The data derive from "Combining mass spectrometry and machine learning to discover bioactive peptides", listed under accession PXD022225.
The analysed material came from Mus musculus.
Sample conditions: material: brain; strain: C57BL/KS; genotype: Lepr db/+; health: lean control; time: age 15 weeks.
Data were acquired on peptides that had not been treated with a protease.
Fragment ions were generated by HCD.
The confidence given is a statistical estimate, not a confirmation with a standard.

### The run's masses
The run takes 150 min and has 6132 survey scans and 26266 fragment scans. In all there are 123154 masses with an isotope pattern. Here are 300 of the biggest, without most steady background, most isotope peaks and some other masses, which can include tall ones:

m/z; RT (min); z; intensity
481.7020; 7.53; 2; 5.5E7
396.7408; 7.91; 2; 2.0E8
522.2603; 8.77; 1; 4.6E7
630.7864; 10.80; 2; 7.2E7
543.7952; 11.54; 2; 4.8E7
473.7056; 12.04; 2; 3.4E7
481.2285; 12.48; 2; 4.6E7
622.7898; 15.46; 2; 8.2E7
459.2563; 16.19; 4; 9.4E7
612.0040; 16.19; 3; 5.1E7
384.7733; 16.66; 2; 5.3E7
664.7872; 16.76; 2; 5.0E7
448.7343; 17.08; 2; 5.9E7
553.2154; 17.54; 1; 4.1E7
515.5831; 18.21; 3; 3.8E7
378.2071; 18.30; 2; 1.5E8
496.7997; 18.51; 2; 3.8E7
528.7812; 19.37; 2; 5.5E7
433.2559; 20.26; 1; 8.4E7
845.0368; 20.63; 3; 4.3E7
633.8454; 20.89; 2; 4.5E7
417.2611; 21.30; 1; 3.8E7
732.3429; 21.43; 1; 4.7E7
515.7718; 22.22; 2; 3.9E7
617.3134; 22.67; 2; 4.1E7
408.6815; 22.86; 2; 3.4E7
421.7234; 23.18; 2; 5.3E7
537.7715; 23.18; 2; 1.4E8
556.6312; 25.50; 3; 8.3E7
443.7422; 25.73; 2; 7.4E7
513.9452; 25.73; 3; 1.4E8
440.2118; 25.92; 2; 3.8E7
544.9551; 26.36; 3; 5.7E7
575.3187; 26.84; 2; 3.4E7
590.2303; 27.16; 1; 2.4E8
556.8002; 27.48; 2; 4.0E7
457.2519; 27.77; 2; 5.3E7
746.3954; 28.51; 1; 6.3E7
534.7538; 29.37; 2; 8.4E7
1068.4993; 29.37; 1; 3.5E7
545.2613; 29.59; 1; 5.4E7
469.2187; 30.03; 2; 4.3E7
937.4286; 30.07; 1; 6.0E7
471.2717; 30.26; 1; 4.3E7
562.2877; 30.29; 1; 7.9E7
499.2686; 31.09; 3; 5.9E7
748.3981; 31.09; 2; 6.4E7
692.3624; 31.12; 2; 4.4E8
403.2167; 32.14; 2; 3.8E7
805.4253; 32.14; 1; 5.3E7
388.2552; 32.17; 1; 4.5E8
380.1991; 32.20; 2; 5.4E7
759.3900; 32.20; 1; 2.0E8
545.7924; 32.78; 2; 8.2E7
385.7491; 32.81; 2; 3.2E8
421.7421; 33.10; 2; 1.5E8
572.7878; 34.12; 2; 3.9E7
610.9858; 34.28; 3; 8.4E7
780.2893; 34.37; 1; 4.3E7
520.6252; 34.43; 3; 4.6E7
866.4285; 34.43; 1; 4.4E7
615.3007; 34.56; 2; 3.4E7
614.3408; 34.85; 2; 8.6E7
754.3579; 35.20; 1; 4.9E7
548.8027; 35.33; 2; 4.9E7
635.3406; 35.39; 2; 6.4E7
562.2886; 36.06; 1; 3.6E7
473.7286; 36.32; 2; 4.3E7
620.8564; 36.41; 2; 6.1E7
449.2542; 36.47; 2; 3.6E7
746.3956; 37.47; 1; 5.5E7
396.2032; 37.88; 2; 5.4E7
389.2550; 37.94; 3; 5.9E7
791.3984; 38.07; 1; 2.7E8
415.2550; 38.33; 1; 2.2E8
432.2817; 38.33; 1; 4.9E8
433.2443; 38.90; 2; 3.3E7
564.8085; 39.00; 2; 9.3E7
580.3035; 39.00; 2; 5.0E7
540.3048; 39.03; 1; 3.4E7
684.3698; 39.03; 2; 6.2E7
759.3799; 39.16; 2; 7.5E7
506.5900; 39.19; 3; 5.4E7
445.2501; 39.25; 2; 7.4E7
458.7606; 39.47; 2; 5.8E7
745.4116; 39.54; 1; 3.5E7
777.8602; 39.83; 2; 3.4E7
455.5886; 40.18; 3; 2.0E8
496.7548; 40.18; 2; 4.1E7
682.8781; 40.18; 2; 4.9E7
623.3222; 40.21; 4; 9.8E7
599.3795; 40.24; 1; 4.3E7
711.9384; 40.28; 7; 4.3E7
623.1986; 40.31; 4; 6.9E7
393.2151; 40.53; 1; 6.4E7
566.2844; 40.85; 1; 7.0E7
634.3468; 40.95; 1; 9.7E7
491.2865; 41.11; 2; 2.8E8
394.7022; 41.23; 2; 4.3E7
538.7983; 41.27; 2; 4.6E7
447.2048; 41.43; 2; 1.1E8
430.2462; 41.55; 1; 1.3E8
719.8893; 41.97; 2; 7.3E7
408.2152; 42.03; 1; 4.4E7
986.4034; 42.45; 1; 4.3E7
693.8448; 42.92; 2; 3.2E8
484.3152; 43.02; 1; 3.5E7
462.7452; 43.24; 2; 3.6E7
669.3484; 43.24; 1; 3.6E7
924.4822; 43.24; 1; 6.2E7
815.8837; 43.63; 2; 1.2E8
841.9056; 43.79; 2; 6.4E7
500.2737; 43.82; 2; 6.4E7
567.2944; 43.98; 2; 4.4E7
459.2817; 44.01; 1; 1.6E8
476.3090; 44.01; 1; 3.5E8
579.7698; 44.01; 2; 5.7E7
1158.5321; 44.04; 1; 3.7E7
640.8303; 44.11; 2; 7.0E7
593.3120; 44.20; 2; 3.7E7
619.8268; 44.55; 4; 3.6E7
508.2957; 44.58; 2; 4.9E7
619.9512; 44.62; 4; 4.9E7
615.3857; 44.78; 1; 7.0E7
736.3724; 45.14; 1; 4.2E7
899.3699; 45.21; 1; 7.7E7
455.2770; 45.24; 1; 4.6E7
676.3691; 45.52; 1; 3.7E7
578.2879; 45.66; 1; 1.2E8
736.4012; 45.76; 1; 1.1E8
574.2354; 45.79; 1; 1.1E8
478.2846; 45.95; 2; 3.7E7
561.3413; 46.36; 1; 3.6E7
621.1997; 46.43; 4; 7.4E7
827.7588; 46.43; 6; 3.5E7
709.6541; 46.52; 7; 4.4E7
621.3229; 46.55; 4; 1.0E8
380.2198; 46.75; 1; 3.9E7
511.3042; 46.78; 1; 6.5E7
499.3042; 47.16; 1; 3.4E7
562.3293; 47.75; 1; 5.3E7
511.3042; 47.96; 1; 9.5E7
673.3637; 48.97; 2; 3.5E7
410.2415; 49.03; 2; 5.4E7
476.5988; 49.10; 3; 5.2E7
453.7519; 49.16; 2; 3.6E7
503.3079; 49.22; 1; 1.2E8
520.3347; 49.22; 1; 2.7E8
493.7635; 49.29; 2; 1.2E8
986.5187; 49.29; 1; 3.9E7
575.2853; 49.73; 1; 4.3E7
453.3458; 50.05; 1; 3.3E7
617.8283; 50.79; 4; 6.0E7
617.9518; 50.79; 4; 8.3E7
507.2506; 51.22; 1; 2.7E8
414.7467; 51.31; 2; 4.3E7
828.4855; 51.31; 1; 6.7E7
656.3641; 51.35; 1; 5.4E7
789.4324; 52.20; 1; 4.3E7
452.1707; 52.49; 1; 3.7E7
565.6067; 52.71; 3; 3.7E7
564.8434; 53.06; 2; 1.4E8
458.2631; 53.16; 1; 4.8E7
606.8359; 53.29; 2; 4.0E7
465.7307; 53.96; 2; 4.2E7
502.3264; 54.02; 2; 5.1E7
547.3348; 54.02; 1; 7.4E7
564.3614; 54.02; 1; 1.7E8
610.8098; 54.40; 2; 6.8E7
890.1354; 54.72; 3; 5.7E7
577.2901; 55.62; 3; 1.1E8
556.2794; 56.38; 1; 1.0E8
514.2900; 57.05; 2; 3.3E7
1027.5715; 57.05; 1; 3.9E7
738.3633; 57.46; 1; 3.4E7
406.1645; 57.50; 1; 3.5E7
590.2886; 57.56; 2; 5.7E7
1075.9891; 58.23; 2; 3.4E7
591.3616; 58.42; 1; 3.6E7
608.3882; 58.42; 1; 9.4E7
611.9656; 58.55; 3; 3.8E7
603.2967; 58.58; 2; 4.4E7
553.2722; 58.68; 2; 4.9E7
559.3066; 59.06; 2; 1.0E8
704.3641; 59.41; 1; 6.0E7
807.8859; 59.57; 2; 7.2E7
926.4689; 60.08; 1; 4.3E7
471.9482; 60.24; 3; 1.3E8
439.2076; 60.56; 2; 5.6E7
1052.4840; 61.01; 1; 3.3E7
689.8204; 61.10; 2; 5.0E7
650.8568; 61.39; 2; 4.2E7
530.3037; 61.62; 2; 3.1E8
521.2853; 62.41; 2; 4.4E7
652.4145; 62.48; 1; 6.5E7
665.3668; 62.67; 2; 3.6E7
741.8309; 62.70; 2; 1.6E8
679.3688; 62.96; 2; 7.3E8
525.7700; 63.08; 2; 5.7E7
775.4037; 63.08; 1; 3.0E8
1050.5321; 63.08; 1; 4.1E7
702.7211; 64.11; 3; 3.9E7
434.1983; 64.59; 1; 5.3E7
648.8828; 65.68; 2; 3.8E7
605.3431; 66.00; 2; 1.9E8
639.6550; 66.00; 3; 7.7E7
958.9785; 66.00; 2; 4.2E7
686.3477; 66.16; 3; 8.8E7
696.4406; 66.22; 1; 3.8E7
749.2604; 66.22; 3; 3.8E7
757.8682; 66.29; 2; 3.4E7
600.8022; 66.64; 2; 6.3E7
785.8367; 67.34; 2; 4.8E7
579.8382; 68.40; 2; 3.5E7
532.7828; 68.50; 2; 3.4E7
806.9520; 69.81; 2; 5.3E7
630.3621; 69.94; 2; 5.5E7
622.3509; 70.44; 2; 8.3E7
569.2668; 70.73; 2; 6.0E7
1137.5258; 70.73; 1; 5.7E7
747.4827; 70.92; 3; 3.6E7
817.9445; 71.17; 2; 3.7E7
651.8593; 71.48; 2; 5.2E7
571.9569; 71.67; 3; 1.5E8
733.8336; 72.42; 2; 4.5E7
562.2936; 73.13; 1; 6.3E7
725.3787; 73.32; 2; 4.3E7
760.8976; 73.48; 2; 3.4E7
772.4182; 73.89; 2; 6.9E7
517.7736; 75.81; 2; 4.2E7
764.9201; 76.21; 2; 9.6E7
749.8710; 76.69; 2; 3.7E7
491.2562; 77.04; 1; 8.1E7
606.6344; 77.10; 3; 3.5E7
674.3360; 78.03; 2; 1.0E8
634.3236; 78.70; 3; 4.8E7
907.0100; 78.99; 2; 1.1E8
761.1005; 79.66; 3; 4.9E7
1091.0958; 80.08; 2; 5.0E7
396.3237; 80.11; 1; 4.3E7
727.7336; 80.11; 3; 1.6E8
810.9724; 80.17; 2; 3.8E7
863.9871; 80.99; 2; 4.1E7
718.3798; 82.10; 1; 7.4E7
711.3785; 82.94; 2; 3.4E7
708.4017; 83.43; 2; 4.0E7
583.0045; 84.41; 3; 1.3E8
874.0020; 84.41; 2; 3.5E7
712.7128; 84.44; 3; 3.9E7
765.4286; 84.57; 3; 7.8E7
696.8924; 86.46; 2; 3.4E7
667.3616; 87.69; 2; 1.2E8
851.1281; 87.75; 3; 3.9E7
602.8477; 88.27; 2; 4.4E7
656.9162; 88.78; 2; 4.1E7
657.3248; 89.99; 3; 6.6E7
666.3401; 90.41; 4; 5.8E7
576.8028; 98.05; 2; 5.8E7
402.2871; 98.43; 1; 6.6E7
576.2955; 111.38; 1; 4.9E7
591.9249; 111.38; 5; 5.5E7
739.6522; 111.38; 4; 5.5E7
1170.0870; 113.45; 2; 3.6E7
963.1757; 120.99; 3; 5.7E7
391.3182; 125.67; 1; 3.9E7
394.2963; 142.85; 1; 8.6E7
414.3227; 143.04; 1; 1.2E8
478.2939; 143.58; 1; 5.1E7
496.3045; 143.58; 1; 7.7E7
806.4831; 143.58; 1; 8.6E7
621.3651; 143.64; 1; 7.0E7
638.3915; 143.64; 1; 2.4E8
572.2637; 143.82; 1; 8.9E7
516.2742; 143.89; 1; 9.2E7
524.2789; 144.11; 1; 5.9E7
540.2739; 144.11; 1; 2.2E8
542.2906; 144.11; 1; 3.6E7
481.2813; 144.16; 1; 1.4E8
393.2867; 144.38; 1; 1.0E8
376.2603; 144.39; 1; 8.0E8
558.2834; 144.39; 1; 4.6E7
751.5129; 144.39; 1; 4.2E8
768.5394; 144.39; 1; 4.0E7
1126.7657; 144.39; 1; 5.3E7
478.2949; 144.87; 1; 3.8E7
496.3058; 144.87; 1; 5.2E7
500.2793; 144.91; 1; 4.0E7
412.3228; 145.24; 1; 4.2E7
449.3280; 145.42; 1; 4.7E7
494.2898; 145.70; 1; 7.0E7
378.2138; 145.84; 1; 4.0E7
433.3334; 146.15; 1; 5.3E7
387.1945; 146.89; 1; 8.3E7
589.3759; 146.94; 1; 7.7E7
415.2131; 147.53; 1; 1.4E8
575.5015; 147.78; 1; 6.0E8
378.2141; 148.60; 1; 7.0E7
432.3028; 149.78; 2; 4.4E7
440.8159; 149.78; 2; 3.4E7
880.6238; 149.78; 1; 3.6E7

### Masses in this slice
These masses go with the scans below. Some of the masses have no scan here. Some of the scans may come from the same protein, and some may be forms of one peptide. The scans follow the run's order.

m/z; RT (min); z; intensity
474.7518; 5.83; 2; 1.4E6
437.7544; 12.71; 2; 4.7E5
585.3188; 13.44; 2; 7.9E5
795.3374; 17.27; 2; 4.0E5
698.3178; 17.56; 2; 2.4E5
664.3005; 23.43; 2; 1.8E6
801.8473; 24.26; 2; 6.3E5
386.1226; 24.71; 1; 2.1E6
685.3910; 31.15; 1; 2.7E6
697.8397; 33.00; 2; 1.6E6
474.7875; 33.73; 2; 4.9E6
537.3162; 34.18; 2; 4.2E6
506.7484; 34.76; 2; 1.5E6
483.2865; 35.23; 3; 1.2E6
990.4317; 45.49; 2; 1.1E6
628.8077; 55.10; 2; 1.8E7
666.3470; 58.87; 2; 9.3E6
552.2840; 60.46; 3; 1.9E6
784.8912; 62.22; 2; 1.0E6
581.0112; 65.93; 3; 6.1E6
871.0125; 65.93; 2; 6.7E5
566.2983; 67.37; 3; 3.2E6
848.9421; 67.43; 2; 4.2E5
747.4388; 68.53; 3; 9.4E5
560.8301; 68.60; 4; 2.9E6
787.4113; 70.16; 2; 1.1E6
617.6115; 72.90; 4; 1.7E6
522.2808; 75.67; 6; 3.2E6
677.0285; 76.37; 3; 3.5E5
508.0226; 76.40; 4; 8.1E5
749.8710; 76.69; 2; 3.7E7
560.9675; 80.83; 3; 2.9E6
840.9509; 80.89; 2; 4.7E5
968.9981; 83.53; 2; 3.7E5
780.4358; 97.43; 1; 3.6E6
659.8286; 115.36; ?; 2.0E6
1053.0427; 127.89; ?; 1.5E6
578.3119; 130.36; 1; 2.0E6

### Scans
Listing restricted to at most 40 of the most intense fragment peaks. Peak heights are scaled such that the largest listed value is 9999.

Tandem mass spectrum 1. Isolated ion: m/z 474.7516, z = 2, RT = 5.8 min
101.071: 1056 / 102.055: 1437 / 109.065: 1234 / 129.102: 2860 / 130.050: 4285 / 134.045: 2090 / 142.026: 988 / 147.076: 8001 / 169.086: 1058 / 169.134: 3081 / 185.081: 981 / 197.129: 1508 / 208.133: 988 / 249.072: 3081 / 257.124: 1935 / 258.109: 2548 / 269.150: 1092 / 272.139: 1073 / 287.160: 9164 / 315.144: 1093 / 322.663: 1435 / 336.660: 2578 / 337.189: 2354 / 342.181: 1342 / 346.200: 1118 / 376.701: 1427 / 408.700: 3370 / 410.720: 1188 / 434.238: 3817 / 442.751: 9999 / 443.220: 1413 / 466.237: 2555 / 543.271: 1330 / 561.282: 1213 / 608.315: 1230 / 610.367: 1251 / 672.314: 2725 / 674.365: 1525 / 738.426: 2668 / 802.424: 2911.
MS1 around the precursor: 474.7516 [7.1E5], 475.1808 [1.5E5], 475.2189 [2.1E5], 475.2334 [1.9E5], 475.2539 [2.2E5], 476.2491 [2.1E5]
Candidate: no confident match

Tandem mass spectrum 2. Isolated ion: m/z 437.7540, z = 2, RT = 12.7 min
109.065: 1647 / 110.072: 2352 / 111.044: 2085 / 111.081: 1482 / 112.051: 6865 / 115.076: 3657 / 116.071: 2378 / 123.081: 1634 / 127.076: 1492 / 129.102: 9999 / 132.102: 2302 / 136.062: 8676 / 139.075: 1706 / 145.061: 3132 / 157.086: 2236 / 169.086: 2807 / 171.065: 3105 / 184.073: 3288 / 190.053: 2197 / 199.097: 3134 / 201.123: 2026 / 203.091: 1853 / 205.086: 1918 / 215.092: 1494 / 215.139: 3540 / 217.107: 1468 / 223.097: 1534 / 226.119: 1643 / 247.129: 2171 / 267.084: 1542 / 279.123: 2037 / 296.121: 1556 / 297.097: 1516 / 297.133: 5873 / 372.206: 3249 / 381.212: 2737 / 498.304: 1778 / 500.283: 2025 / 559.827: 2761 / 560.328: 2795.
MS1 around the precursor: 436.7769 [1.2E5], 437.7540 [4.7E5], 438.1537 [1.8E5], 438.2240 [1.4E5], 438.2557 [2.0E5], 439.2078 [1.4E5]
Candidate: SGNKIKDL (low)
Interpreted peaks:
ion	m/z
y1	132.102
b2	145.061
y2	247.129
b7++	372.206
b5	500.283

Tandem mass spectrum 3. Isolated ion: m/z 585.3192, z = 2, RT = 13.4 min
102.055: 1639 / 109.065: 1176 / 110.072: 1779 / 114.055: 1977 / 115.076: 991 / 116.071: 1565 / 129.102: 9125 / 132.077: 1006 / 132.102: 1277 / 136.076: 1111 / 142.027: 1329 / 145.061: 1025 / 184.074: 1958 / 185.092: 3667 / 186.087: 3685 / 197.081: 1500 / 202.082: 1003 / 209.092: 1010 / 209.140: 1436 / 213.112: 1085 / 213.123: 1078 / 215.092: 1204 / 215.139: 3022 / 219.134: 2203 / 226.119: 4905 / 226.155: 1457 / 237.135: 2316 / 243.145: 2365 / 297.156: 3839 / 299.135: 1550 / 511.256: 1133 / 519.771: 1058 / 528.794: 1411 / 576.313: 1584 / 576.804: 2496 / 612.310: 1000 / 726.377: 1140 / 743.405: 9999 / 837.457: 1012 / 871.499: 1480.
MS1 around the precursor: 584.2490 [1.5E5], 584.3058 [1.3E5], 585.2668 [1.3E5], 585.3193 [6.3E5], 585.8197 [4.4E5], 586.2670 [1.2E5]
Candidate: [+42.0106]-AANKPKGQNSL (high)
Interpreted peaks:
ion	m/z
b1	114.055
y1	132.102
b2	185.092
y2	219.134
b3	299.135
b10-NH3++	511.256
b10++	519.771
y10++	528.794
precursor-H2O++	576.313
precursor-NH3++	576.804
internal PKGQNS	612.310
y7-NH3	726.377
y7	743.405
b8	837.457
y8	871.499

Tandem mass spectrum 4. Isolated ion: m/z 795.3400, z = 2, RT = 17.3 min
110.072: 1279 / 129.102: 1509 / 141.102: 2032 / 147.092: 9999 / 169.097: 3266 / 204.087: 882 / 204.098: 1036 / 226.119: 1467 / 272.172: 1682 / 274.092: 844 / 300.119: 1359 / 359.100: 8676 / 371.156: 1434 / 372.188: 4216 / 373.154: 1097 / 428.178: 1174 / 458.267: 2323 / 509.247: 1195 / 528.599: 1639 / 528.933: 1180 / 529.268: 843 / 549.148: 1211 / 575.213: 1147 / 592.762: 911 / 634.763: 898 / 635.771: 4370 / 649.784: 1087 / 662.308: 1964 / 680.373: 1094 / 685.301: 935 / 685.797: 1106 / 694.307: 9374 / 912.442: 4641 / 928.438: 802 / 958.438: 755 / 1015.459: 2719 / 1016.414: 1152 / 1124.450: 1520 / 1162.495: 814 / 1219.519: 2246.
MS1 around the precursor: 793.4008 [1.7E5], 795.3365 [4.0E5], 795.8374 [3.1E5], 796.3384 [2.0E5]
Candidate: SDPAGM[+15.9949]GGTYQHPANA (high)
Interpreted peaks:
ion	m/z
H immonium	110.072
y2	204.098
internal PAG	226.119
b3	300.119
b4	371.156
y4	372.188
internal PAGM[+15.9949]	373.154
b5	428.178
y5	509.247
b6	575.213
y14-CH4SO++	662.308
y14-H2O++	685.301
y14-NH3++	685.797
y14++	694.307
y9	958.438
y10	1015.459
y11	1162.495
y12	1219.519

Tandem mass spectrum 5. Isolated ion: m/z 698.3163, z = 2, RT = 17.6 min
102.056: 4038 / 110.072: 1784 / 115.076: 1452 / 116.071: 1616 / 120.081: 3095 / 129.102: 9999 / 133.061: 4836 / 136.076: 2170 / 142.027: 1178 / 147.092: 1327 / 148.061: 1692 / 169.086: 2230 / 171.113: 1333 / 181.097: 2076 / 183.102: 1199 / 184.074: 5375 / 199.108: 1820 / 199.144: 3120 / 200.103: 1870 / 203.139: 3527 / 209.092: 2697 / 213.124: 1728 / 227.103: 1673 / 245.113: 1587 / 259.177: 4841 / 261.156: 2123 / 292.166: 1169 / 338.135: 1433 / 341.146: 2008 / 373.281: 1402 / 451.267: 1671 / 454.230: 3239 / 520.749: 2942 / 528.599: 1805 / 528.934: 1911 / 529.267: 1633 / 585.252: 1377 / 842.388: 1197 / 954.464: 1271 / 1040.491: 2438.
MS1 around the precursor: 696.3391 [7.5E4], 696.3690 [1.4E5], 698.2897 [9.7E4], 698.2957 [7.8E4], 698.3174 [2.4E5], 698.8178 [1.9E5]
Candidate: EPEPTDTTTYKN (fairly high)
Interpreted peaks:
ion	m/z
a1	102.056
y1	133.061
Y immonium	136.076
a2	199.108
b2-H2O	209.092
b2	227.103
y2	261.156
b3-H2O	338.135
y9++	520.749
y7	842.388
y9	1040.491

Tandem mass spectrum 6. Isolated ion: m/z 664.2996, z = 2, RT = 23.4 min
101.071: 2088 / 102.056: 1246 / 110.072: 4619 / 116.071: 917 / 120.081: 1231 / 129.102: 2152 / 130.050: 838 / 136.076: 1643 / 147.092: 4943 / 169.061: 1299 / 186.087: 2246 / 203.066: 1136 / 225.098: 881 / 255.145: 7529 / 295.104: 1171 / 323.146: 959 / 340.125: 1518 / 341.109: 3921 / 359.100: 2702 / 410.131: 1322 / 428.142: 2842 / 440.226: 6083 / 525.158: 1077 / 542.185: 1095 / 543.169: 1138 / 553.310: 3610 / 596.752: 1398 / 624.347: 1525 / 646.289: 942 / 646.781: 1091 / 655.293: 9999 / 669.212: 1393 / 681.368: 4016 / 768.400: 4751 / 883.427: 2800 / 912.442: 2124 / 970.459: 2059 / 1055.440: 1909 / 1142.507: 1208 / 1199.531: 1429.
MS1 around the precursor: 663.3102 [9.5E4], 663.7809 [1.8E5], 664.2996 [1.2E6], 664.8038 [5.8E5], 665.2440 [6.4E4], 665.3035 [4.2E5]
Candidate: QGGDSDSGALGQHV (high)
Interpreted peaks:
ion	m/z
a1	101.071
H immonium	110.072
b2-NH3	169.061
b2	186.087
internal DS	203.066
b3-H2O	225.098
y2	255.145
internal GQH	323.146
b4-H2O	340.125
b4-NH3	341.109
b5-NH3	428.142
y4	440.226
b6-H2O	542.185
b6-NH3	543.169
y5	553.310
b13-H2O++	596.752
y6	624.347
precursor-H2O++	655.293
y7	681.368
y8	768.400
y9	883.427
y10	970.459
b12-H2O	1055.440
y12	1142.507
y13	1199.531

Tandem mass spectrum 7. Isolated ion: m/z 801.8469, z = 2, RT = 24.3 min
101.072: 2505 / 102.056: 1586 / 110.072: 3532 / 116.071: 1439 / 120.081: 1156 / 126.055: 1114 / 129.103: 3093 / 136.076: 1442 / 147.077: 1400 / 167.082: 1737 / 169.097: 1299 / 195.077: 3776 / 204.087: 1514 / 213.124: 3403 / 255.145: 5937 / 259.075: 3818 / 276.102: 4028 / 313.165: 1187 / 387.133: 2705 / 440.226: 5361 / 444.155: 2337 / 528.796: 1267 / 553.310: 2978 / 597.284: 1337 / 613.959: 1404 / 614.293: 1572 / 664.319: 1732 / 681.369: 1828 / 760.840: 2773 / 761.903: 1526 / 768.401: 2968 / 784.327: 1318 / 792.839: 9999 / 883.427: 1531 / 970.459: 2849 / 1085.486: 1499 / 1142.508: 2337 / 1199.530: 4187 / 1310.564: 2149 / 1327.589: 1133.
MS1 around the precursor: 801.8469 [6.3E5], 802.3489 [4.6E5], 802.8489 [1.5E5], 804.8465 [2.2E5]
Against scan 6, the neutral mass is about 275.09 Da heavier. Recurring here: that scan's y4, y5, y7, y8, y9, y10, y12 and y13.
Candidate: QM[+15.9949]QGGDSDSGALGQHV (high)
Interpreted peaks:
ion	m/z
a1	101.072
H immonium	110.072
y2	255.145
b2-NH3	259.075
b2	276.102
b3-NH3	387.133
y4	440.226
b4-NH3	444.155
y5	553.310
y7	681.369
y8	768.401
precursor-H2O++	792.839
y9	883.427
y10	970.459
y11	1085.486
y12	1142.508
y13	1199.530
y14-NH3	1310.564
y14	1327.589

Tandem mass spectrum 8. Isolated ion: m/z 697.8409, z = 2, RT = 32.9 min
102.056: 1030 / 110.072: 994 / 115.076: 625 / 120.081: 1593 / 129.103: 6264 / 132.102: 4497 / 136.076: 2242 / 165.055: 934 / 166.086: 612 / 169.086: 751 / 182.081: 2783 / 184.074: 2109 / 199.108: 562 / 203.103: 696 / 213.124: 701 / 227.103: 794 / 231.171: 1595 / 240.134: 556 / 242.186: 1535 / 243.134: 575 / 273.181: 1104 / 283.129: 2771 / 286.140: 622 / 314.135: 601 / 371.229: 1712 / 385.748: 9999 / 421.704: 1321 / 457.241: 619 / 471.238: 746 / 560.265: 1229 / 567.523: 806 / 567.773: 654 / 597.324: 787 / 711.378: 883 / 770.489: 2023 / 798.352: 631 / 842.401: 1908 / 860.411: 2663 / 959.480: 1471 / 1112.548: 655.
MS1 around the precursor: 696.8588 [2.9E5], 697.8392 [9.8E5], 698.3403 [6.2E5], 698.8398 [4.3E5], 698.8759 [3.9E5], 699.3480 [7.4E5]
Candidate: LKEPEPTDTTTY (fairly high)
Interpreted peaks:
ion	m/z
E immonium	102.056
Y immonium	136.076
y1	182.081
b2	242.186
y2	283.129
internal PTD	314.135
b3	371.229
b5	597.324
y7	798.352
b10	1112.548

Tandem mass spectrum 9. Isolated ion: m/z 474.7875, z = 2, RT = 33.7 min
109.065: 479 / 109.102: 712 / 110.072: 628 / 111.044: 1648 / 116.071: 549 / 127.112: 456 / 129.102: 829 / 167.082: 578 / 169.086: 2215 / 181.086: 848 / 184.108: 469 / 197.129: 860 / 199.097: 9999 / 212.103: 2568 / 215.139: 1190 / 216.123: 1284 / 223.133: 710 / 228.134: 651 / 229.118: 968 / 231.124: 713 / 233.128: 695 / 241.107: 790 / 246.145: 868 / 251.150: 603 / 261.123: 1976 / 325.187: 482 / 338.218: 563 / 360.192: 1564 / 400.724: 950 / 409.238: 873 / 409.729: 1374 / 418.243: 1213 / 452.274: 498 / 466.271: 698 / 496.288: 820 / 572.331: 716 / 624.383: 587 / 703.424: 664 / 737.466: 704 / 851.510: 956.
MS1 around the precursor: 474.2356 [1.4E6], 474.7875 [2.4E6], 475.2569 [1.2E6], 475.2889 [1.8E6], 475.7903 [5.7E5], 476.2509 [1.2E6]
Candidate: PNLKHLNL (high)
Interpreted peaks:
ion	m/z
H immonium	110.072
a2	184.108
b2	212.103
y2-H2O	228.134
y2-NH3	229.118
y2	246.145
b3	325.187
b7-NH3++	400.724
b7++	409.238
precursor-NH3++	466.271
y4	496.288
b5-H2O	572.331
y5	624.383
b6	703.424
y6	737.466
y7	851.510

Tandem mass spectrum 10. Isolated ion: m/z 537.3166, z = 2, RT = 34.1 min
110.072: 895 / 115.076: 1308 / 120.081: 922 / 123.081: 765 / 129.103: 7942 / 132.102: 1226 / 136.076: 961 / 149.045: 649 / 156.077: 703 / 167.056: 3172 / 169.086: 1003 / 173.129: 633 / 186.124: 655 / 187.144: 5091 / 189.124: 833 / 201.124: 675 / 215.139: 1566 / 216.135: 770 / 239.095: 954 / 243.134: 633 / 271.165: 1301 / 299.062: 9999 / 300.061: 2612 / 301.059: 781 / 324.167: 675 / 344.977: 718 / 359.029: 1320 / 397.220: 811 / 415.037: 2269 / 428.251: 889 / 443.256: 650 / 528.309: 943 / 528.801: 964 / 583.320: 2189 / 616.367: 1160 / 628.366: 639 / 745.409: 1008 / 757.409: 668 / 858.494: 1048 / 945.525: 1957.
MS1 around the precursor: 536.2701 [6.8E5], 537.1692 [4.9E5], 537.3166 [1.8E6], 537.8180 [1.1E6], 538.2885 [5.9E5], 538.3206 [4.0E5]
Candidate: KSIEGKIEGL (high)
Interpreted peaks:
ion	m/z
y1	132.102
y2	189.124
b2	216.135
b8++	443.256
precursor-H2O++	528.309
precursor-NH3++	528.801
y6	616.367
y7	745.409
y8	858.494
y9	945.525

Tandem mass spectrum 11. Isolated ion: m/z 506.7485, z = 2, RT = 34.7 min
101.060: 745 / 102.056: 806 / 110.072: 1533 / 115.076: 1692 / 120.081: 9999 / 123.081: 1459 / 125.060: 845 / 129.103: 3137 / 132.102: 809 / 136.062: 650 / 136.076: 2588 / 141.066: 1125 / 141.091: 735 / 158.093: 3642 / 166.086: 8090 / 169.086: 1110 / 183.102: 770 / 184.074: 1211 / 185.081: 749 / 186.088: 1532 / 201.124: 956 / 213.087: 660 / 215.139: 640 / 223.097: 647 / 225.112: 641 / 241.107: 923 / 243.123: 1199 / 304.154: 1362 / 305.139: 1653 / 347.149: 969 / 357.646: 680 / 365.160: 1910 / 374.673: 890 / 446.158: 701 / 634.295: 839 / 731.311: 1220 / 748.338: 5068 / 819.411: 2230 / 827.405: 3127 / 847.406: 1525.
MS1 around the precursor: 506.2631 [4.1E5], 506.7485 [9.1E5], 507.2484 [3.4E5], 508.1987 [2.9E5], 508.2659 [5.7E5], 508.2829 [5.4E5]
Candidate: NAYRENVF (fairly high)
Interpreted peaks:
ion	m/z
E immonium	102.056
F immonium	120.081
Y immonium	136.076
a2	158.093
y1	166.086
b2	186.088
b6++	374.673
b5	634.295
b6-NH3	731.311
b6	748.338
a7	819.411
y6	827.405
b7	847.406

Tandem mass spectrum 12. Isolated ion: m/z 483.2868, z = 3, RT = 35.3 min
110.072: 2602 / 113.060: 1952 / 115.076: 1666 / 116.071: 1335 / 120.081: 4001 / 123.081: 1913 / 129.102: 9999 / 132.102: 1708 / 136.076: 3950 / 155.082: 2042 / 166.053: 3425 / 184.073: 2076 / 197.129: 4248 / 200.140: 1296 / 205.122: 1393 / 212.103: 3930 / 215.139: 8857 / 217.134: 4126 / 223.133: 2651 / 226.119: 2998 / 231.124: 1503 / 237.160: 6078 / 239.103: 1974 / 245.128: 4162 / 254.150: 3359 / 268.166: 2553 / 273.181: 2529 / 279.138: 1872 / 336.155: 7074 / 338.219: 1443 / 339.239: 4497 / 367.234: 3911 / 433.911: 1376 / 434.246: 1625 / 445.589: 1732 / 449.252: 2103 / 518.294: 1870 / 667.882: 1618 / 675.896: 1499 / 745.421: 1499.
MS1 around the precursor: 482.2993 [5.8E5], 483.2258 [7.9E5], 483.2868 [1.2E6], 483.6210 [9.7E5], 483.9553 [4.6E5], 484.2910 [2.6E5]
Candidate: PNLKHLNLSGNKI (fairly high)
Interpreted peaks:
ion	m/z
H immonium	110.072
y1	132.102
b2	212.103
y5	518.294
y12++	675.896
y7	745.421

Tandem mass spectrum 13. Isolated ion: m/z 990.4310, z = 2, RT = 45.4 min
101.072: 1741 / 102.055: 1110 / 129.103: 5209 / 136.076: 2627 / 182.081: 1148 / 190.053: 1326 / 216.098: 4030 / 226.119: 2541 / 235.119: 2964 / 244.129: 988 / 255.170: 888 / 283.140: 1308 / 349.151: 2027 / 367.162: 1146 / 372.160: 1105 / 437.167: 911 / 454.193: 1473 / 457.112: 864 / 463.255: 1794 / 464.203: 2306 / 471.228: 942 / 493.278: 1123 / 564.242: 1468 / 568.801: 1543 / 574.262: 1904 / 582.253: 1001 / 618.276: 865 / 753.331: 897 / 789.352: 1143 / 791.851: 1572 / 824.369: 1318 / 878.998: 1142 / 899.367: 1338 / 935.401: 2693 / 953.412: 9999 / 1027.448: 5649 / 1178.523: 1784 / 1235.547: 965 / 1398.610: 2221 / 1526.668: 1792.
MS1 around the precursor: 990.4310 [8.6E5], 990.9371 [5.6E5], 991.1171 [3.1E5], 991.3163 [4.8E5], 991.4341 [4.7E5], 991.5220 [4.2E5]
Candidate: HPANAFDAEPQGYQSQGY (high)
Interpreted peaks:
ion	m/z
Q immonium	101.072
E immonium	102.055
Y immonium	136.076
y1	182.081
internal QS	216.098
internal PQ	226.119
b2	235.119
internal PAN	283.140
y3-H2O	349.151
y3	367.162
y4-NH3	437.167
y4	454.193
y5-H2O	564.242
internal PQGYQ	574.262
y5	582.253
b12++	618.276
b7	753.331
b8	824.369
b9-H2O	935.401
b9	953.412
y9	1027.448
b11	1178.523
b12	1235.547
b13	1398.610
b14	1526.668

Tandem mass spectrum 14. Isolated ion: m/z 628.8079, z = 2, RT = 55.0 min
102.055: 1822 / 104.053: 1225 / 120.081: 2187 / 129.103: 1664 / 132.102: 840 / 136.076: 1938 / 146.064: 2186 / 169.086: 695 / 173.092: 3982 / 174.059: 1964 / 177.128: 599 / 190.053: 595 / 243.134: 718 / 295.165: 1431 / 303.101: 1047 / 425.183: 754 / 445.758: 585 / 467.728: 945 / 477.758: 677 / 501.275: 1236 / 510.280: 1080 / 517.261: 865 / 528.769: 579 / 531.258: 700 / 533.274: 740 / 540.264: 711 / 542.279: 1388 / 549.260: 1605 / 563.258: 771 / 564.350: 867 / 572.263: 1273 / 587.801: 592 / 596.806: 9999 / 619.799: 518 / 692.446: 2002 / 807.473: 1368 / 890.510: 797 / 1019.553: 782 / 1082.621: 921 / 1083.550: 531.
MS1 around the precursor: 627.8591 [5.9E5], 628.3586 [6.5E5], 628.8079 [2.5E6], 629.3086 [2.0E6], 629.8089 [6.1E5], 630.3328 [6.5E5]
Candidate: [+42.0106]-MEM[+15.9949]DKRIYL (high)
Interpreted peaks:
ion	m/z
E immonium	102.055
M immonium	104.053
y1	132.102
Y immonium	136.076
a1	146.064
b1	174.059
y2	295.165
b2	303.101
b6++	425.183
y7-CH4SO++	445.758
y7++	477.758
y8-CH4SO++	510.280
y8-H2O++	533.274
y8++	542.279
b8++	563.258
y4	564.350
precursor-CH4SO++	596.806
precursor-H2O++	619.799
y5	692.446
y6	807.473
y7-CH4SO	890.510
y8-CH4SO	1019.553
y8	1083.550

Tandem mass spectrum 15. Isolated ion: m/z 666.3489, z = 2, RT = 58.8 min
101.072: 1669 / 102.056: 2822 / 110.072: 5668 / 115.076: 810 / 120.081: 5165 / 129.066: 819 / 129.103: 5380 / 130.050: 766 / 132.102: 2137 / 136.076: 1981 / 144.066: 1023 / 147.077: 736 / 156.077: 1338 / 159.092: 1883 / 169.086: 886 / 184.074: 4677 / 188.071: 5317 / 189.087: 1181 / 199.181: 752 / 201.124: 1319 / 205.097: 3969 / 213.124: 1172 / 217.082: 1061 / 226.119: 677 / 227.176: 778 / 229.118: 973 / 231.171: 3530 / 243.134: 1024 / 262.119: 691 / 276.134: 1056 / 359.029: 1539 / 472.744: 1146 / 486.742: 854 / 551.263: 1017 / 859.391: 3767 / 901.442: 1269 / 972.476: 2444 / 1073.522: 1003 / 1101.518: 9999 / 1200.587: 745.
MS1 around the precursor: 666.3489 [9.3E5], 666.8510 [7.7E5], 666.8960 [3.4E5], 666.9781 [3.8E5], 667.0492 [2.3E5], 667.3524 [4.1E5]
Candidate: SENRISGDLEVL (fairly high)
Interpreted peaks:
ion	m/z
E immonium	102.056
y1	132.102
a2	189.087
b2	217.082
y2	231.171
b9++	486.742
b10++	551.263
b8	859.391
b9	972.476
a10	1073.522
b10	1101.518
b11	1200.587

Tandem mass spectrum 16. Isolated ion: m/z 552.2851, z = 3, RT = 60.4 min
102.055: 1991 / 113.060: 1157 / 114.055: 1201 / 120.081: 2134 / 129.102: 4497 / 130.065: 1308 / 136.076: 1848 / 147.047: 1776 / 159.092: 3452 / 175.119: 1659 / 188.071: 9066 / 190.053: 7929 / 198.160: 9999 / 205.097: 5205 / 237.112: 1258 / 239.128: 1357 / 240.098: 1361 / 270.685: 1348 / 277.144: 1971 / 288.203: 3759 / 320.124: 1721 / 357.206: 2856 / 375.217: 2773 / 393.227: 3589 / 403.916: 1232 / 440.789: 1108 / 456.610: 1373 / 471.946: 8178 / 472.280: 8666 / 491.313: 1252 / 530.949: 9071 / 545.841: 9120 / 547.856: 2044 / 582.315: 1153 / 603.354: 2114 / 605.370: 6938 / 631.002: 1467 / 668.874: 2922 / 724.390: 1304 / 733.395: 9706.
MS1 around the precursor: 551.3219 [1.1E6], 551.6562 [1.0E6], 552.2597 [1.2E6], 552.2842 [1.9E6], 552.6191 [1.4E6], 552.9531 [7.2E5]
Candidate: [+42.0106]-M[+15.9949]EMDKRIYLELR (high)
Interpreted peaks:
ion	m/z
E immonium	102.055
Y immonium	136.076
y1	175.119
b1	190.053
y2	288.203
precursor-CH4SO+++	530.949
y8++	545.841
y9++	603.354
y10++	668.874
y11-H2O++	724.390
y11++	733.395

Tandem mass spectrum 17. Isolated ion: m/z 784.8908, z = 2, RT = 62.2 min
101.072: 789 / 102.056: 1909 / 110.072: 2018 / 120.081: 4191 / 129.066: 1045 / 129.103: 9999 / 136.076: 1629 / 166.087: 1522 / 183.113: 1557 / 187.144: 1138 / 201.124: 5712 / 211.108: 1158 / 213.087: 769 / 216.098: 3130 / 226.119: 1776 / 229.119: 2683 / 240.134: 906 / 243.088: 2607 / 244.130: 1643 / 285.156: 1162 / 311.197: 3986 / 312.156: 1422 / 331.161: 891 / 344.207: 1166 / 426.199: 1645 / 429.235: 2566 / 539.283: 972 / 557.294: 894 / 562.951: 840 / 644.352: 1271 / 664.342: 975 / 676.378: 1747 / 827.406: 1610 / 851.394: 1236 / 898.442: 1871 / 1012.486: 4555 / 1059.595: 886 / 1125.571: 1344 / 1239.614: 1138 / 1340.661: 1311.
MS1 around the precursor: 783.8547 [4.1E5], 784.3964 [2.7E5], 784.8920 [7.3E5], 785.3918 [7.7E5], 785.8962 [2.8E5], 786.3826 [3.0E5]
Candidate: EVTNLNAYRENVF (high)
Interpreted peaks:
ion	m/z
a1	102.056
F immonium	120.081
Y immonium	136.076
y1	166.087
a2	201.124
b2-H2O	211.108
internal TN	216.098
b2	229.119
b3-H2O	312.156
b4-H2O	426.199
b5-H2O	539.283
b5	557.294
y5	664.342
y6	827.406
y7	898.442
y8	1012.486
y9	1125.571
y10	1239.614
y11	1340.661

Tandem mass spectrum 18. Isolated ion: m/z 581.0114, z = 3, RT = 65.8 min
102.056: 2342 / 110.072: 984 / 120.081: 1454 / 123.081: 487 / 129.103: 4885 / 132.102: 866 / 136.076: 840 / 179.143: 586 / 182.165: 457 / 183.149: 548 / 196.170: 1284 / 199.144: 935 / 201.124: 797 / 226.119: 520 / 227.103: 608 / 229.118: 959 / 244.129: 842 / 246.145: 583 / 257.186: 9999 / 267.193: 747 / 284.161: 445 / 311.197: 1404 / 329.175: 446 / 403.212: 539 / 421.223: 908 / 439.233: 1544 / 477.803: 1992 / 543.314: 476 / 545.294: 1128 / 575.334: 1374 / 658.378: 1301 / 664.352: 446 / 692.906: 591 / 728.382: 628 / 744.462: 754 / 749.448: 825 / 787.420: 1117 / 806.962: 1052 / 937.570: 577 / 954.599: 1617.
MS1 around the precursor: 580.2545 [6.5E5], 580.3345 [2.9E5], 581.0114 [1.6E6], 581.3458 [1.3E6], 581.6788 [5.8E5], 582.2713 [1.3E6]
Candidate: KDLSTIEPLKKLENL (high)
Interpreted peaks:
ion	m/z
E immonium	102.056
y1	132.102
b2-H2O	226.119
b2-NH3	227.103
y2-NH3	229.118
b2	244.129
y2	246.145
y8++	477.803
b5	545.294
precursor-NH3+++	575.334
b6	658.378
y12++	692.906
y6	744.462
y13++	749.448
b7	787.420
y14++	806.962
y8-NH3	937.570
y8	954.599

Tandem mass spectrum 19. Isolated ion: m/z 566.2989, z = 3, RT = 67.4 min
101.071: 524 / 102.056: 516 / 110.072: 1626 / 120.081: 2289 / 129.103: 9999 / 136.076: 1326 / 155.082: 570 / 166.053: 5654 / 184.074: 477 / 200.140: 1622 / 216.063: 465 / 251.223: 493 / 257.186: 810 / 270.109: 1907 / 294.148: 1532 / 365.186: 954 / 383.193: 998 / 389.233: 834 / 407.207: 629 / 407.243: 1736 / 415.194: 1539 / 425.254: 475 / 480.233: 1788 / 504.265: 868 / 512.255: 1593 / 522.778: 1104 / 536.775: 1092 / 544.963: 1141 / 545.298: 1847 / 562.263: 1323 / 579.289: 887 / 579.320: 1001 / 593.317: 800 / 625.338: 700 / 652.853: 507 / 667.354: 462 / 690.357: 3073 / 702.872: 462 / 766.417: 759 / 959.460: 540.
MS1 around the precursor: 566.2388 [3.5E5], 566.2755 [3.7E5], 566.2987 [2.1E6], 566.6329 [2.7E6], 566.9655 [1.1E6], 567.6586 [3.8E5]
Candidate: [+42.0106]-TRDFKPGDLIFAKM[+15.9949] (high)
Interpreted peaks:
ion	m/z
y1-CH4SO	102.056
F immonium	120.081
internal PG	155.082
y1	166.053
internal AK	200.140
internal PGD	270.109
y2	294.148
y3	365.186
internal PGDL	383.193
b3	415.194
b8++	480.233
y9++	504.265
y4	512.255
b9++	536.775
precursor-CH4SO+++	544.963
precursor-CH4SO+++ isotope	545.298
b4	562.263
b10++	593.317
y5	625.338
b5	690.357
b13++	766.417
b8	959.460

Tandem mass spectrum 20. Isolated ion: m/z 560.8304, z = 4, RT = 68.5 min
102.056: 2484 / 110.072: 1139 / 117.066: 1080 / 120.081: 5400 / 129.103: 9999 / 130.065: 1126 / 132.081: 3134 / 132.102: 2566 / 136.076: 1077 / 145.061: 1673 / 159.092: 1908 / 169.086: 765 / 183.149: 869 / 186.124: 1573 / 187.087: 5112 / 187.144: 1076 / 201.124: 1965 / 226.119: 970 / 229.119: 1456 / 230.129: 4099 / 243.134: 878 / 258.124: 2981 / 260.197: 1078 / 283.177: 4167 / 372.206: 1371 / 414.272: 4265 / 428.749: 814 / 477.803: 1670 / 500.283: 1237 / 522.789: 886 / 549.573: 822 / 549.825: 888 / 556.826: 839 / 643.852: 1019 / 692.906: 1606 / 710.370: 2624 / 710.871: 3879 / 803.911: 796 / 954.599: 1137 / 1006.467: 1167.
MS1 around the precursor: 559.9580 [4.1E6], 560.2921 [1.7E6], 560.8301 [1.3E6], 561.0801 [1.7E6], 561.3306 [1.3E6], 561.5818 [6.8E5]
Against scan 18, this peptide measures about 499.28 Da heavier. The peaks in common include scan 18's y1, y8, y8++ and y12++.
Candidate: SGNKIKDLSTIEPLKKLENL (fairly high)
Interpreted peaks:
ion	m/z
E immonium	102.056
a2	117.066
y1	132.102
b2	145.061
y2-NH3	229.119
b7++	372.206
b8++	428.749
y8++	477.803
b5	500.283
b10++	522.789
b12++	643.852
y12++	692.906
y8	954.599

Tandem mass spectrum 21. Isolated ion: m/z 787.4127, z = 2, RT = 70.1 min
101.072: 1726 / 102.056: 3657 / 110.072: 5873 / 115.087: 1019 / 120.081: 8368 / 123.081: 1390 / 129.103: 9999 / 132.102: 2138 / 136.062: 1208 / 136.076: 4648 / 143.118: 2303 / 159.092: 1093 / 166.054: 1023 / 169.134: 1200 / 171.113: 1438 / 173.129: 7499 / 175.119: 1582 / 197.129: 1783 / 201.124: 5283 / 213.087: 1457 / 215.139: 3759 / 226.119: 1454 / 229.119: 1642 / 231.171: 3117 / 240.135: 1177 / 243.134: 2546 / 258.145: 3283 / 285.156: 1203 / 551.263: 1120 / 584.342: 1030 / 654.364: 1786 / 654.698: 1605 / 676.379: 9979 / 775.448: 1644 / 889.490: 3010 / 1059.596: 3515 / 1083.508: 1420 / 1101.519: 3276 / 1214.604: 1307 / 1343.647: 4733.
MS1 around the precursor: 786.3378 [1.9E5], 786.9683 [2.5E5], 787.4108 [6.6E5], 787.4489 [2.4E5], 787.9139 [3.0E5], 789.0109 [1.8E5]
Relative to scan 15, the neutral mass is about 242.13 Da heavier. The peaks in common include scan 15's y1 and y2. Shifted by that mass: scan 15's b8 to 1101.519 (b10 here), b9 to 1214.604 (b11 here), b10 to 1343.647 (b12 here).
Candidate: ELSENRISGDLEVL (fairly high)
Interpreted peaks:
ion	m/z
a1	102.056
y1	132.102
a2	215.139
y2	231.171
internal ISG-H2O	240.135
b2	243.134
internal ISG	258.145
b10++	551.263
b10-H2O	1083.508
b10	1101.519
b11	1214.604
b12	1343.647

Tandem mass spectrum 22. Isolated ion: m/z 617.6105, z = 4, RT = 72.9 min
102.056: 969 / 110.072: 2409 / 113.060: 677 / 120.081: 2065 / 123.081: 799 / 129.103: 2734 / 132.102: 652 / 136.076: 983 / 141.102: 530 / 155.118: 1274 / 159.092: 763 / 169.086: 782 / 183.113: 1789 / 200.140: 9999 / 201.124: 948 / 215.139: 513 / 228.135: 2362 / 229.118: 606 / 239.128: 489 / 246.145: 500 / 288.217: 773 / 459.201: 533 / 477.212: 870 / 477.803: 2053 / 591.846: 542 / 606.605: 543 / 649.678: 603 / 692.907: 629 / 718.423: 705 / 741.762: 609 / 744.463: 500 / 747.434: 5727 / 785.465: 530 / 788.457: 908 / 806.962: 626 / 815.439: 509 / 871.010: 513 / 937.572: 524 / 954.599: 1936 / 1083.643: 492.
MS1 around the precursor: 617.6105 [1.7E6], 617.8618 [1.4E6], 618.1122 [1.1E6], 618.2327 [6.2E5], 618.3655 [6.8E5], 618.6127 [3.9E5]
Relative to scan 20, this peptide measures about 227.12 Da heavier. Recurring here: that scan's y1, y8 and y8++.
Candidate: NLSGNKIKDLSTIEPLKKLENL (fairly high)
Interpreted peaks:
ion	m/z
E immonium	102.056
y1	132.102
internal LS-H2O	183.113
a2	200.140
internal LS	201.124
internal TI	215.139
b2	228.135
y2-NH3	229.118
y2	246.145
y8++	477.803
y19+++	718.423
y6	744.463
y20+++	747.434
y14++	806.962
y15++	871.010
y8-NH3	937.572
y8	954.599
y9	1083.643

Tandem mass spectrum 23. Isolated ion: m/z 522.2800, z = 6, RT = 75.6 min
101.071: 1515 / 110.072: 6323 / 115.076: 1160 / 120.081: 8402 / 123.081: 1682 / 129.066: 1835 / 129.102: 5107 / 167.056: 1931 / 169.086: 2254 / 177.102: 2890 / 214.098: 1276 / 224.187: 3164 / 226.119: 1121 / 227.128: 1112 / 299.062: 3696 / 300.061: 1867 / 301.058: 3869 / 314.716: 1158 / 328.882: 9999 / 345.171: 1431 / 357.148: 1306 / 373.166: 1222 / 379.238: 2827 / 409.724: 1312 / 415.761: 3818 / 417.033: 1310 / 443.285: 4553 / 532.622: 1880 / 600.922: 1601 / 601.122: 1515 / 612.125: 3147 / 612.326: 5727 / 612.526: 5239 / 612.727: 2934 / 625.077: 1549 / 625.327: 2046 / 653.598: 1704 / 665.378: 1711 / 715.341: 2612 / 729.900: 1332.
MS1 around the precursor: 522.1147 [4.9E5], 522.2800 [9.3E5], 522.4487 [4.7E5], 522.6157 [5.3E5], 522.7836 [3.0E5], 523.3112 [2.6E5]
Candidate: no peptide assigned

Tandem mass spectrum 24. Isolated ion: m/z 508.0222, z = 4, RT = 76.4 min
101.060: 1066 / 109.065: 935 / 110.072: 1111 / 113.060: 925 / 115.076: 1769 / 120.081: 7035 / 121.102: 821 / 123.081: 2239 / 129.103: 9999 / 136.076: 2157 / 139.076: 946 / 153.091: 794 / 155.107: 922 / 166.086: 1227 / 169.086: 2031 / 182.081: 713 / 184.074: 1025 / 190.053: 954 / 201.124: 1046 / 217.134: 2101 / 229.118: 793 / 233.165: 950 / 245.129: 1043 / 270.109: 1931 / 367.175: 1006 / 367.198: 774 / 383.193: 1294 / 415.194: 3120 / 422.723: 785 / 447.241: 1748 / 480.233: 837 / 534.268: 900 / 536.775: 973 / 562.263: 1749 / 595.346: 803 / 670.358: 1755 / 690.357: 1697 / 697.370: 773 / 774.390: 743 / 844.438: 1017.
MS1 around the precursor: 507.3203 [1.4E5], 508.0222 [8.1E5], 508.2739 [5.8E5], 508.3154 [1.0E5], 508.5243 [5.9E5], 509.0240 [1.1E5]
Compared with scan 19, this peptide measures about 332.18 Da heavier. The peaks in common include that scan's b3, b4, b5, b8++ and b9++. Shifted by that mass, divided by the ion's charge: scan 19's y3 to 697.370 (y6 here), y9++ to 670.358 (y12++ here).
Candidate: [+42.0106]-TRDFKPGDLIFAKMKGY (high)
Interpreted peaks:
ion	m/z
F immonium	120.081
Y immonium	136.076
y1	182.081
internal PGD	270.109
y3	367.198
internal PGDL	383.193
b3	415.194
b7++	422.723
y12+++	447.241
b8++	480.233
a4	534.268
b9++	536.775
b4	562.263
y12++	670.358
b5	690.357
y6	697.370
b7	844.438

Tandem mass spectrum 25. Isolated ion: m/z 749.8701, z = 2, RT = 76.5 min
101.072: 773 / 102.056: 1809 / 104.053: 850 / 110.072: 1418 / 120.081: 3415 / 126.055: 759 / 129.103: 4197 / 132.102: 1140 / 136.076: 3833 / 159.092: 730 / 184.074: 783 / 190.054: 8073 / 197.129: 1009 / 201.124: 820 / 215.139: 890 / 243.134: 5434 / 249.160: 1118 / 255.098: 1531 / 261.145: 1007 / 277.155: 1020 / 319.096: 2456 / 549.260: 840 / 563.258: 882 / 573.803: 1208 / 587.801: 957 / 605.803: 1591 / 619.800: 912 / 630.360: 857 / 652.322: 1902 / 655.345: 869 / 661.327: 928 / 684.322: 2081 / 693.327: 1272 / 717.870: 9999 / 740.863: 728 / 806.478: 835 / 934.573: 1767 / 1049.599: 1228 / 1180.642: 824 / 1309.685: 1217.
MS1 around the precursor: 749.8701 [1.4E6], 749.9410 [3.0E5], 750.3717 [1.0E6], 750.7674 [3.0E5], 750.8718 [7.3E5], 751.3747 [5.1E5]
Against scan 14, this peptide measures about 242.12 Da heavier. Shared peaks include that scan's b8++ and y1. Shifted by that mass: scan 14's y4 to 806.478 (y6 here), y5 to 934.573 (y7 here), y6 to 1049.599 (y8 here).
Candidate: [+42.0106]-M[+15.9949]EMDKRIYLEL (high)
Interpreted peaks:
ion	m/z
E immonium	102.056
M immonium	104.053
y1	132.102
Y immonium	136.076
b1	190.054
y2-H2O	243.134
internal IY-CO	249.160
b2-CH4SO	255.098
y2	261.145
internal IY	277.155
b2	319.096
b8++	563.258
b9++	619.800
y10++	655.345
b10++	684.322
precursor-CH4SO++	717.870
precursor-H2O++	740.863
y6	806.478
y7	934.573
y8	1049.599
y9	1180.642
y10	1309.685

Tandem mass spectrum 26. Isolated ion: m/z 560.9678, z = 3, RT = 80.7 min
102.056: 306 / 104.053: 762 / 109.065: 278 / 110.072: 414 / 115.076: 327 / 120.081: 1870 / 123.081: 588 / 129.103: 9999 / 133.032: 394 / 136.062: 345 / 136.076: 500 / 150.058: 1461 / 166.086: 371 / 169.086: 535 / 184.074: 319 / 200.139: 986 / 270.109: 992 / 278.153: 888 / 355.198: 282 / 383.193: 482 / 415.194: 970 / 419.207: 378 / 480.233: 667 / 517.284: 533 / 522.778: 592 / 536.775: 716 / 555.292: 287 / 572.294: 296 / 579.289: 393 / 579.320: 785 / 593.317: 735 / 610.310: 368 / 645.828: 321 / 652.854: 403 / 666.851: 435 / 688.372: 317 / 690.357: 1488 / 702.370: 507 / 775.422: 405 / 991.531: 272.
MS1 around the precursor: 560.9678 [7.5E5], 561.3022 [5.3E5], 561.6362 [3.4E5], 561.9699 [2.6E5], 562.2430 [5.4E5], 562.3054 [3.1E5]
Against scan 19, the neutral mass is about 15.99 Da lighter. Recurring here: scan 19's b3, b5, b8++, b9++ and b10++. Moved by the same mass: that scan's y1 to 150.058, y2 to 278.153.
Candidate: [+42.0106]-TRDFKPGDLIFAKM (high)
Interpreted peaks:
ion	m/z
M immonium	104.053
F immonium	120.081
y1	150.058
internal PGD	270.109
y2	278.153
internal PGDL	383.193
b3	415.194
internal RDF	419.207
b8++	480.233
b9++	536.775
precursor-NH3+++	555.292
b10++	593.317
b11++	666.851
b5	690.357
b12++	702.370
y9	991.531

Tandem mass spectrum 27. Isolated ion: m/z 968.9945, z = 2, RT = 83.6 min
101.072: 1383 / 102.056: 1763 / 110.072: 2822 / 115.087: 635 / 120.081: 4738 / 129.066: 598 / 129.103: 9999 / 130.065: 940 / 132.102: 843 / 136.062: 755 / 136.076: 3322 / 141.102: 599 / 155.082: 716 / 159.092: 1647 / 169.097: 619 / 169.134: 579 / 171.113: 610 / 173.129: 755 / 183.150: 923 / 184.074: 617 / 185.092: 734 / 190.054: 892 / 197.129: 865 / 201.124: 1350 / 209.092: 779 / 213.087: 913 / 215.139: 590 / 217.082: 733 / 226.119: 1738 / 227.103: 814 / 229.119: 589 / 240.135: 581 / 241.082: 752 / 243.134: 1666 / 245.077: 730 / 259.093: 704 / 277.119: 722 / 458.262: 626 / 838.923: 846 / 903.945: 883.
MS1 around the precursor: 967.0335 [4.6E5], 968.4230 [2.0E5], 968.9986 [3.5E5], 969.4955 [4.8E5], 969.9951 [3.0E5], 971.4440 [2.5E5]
Candidate: KSIEGKIEGLTDEFEEL (low)
Interpreted peaks:
ion	m/z
E immonium	102.056
F immonium	120.081
y1	132.102
y2-H2O	243.134
b4	458.262
b15++	838.923

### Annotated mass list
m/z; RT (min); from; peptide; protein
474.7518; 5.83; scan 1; no label; -
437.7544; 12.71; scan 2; SGNKIKDL (uncertain); Anp32a (or a close relative), if the peptide is right
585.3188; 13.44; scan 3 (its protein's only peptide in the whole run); [+42.0106]-AANKPKGQNSL; Rala (rests on one peptide)
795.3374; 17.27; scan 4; SDPAGM[+15.9949]GGTYQHPANA; Syngr1
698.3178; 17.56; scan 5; EPEPTDTTTYKN; Ndufv3
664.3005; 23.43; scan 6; QGGDSDSGALGQHV; Septin2
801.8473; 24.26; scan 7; QM[+15.9949]QGGDSDSGALGQHV; Septin2
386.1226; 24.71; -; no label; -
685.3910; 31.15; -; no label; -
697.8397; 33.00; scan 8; LKEPEPTDTTTY; Ndufv3
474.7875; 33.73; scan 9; PNLKHLNL; Anp32a (or a close relative)
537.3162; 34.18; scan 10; KSIEGKIEGL; Anp32a (or a close relative)
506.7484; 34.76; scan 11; NAYRENVF; Anp32a
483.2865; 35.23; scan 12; PNLKHLNLSGNKI; Anp32a (or a close relative)
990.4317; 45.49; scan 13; HPANAFDAEPQGYQSQGY; Syngr1
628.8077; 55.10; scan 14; [+42.0106]-MEM[+15.9949]DKRIYL; Anp32a
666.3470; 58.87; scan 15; SENRISGDLEVL; Anp32a (or a close relative)
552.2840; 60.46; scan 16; [+42.0106]-M[+15.9949]EMDKRIYLELR; Anp32a
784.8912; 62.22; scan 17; EVTNLNAYRENVF; Anp32a
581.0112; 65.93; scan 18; KDLSTIEPLKKLENL; Anp32a
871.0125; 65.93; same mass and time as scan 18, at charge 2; KDLSTIEPLKKLENL; Anp32a
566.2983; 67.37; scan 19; [+42.0106]-TRDFKPGDLIFAKM[+15.9949]; Psip1
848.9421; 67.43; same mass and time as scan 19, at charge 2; [+42.0106]-TRDFKPGDLIFAKM[+15.9949]; Psip1
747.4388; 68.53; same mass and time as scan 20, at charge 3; SGNKIKDLSTIEPLKKLENL; Anp32a
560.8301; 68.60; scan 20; SGNKIKDLSTIEPLKKLENL; Anp32a
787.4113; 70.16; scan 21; ELSENRISGDLEVL; Anp32a (or a close relative)
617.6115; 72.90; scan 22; NLSGNKIKDLSTIEPLKKLENL; Anp32a
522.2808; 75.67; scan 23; no label; -
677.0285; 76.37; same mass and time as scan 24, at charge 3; [+42.0106]-TRDFKPGDLIFAKMKGY; Psip1
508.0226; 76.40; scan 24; [+42.0106]-TRDFKPGDLIFAKMKGY; Psip1
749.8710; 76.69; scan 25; [+42.0106]-M[+15.9949]EMDKRIYLEL; Anp32a
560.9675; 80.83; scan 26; [+42.0106]-TRDFKPGDLIFAKM; Psip1
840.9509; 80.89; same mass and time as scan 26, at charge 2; [+42.0106]-TRDFKPGDLIFAKM; Psip1
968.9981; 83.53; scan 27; KSIEGKIEGLTDEFEEL (uncertain); Anp32a (or a close relative), if the peptide is right
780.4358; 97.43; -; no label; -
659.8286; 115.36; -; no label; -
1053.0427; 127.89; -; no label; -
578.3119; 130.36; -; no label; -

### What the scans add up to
- Scans 4 and 13: 2 peptides of Synaptogyrin-1 (Syngr1, O55100). These scans cover residues 206-234 of its 234 residues.
- Scans 5 and 8: 2 peptides of NADH dehydrogenase [ubiquinone] flavoprotein 3, mitochondrial (Ndufv3, Q8BK30). These scans cover residues 56-69 of its 104 residues.
- Scans 6 and 7: 2 peptides of Septin-2 (Septin2, P42208). These scans cover residues 346-361 of its 361 residues.
- Scans 9, 10, 11, 12, 14, 15, 16, 17, 18, 20, 21, 22 and 25: 13 peptides of Acidic leucine-rich nuclear phosphoprotein 32 family member A (Anp32a, O35381). These scans cover residues 1-12, 28-37, 70-83, 88-115 and 124-136 of its 247 residues. 5 of the peptides could also come from a close relative. Scans 2 and 27 may belong here too.
- Scans 19, 24 and 26: 2 peptides of PC4 and SFRS1-interacting protein (Psip1, Q99JF8). These scans cover residues 2-18 of its 528 residues.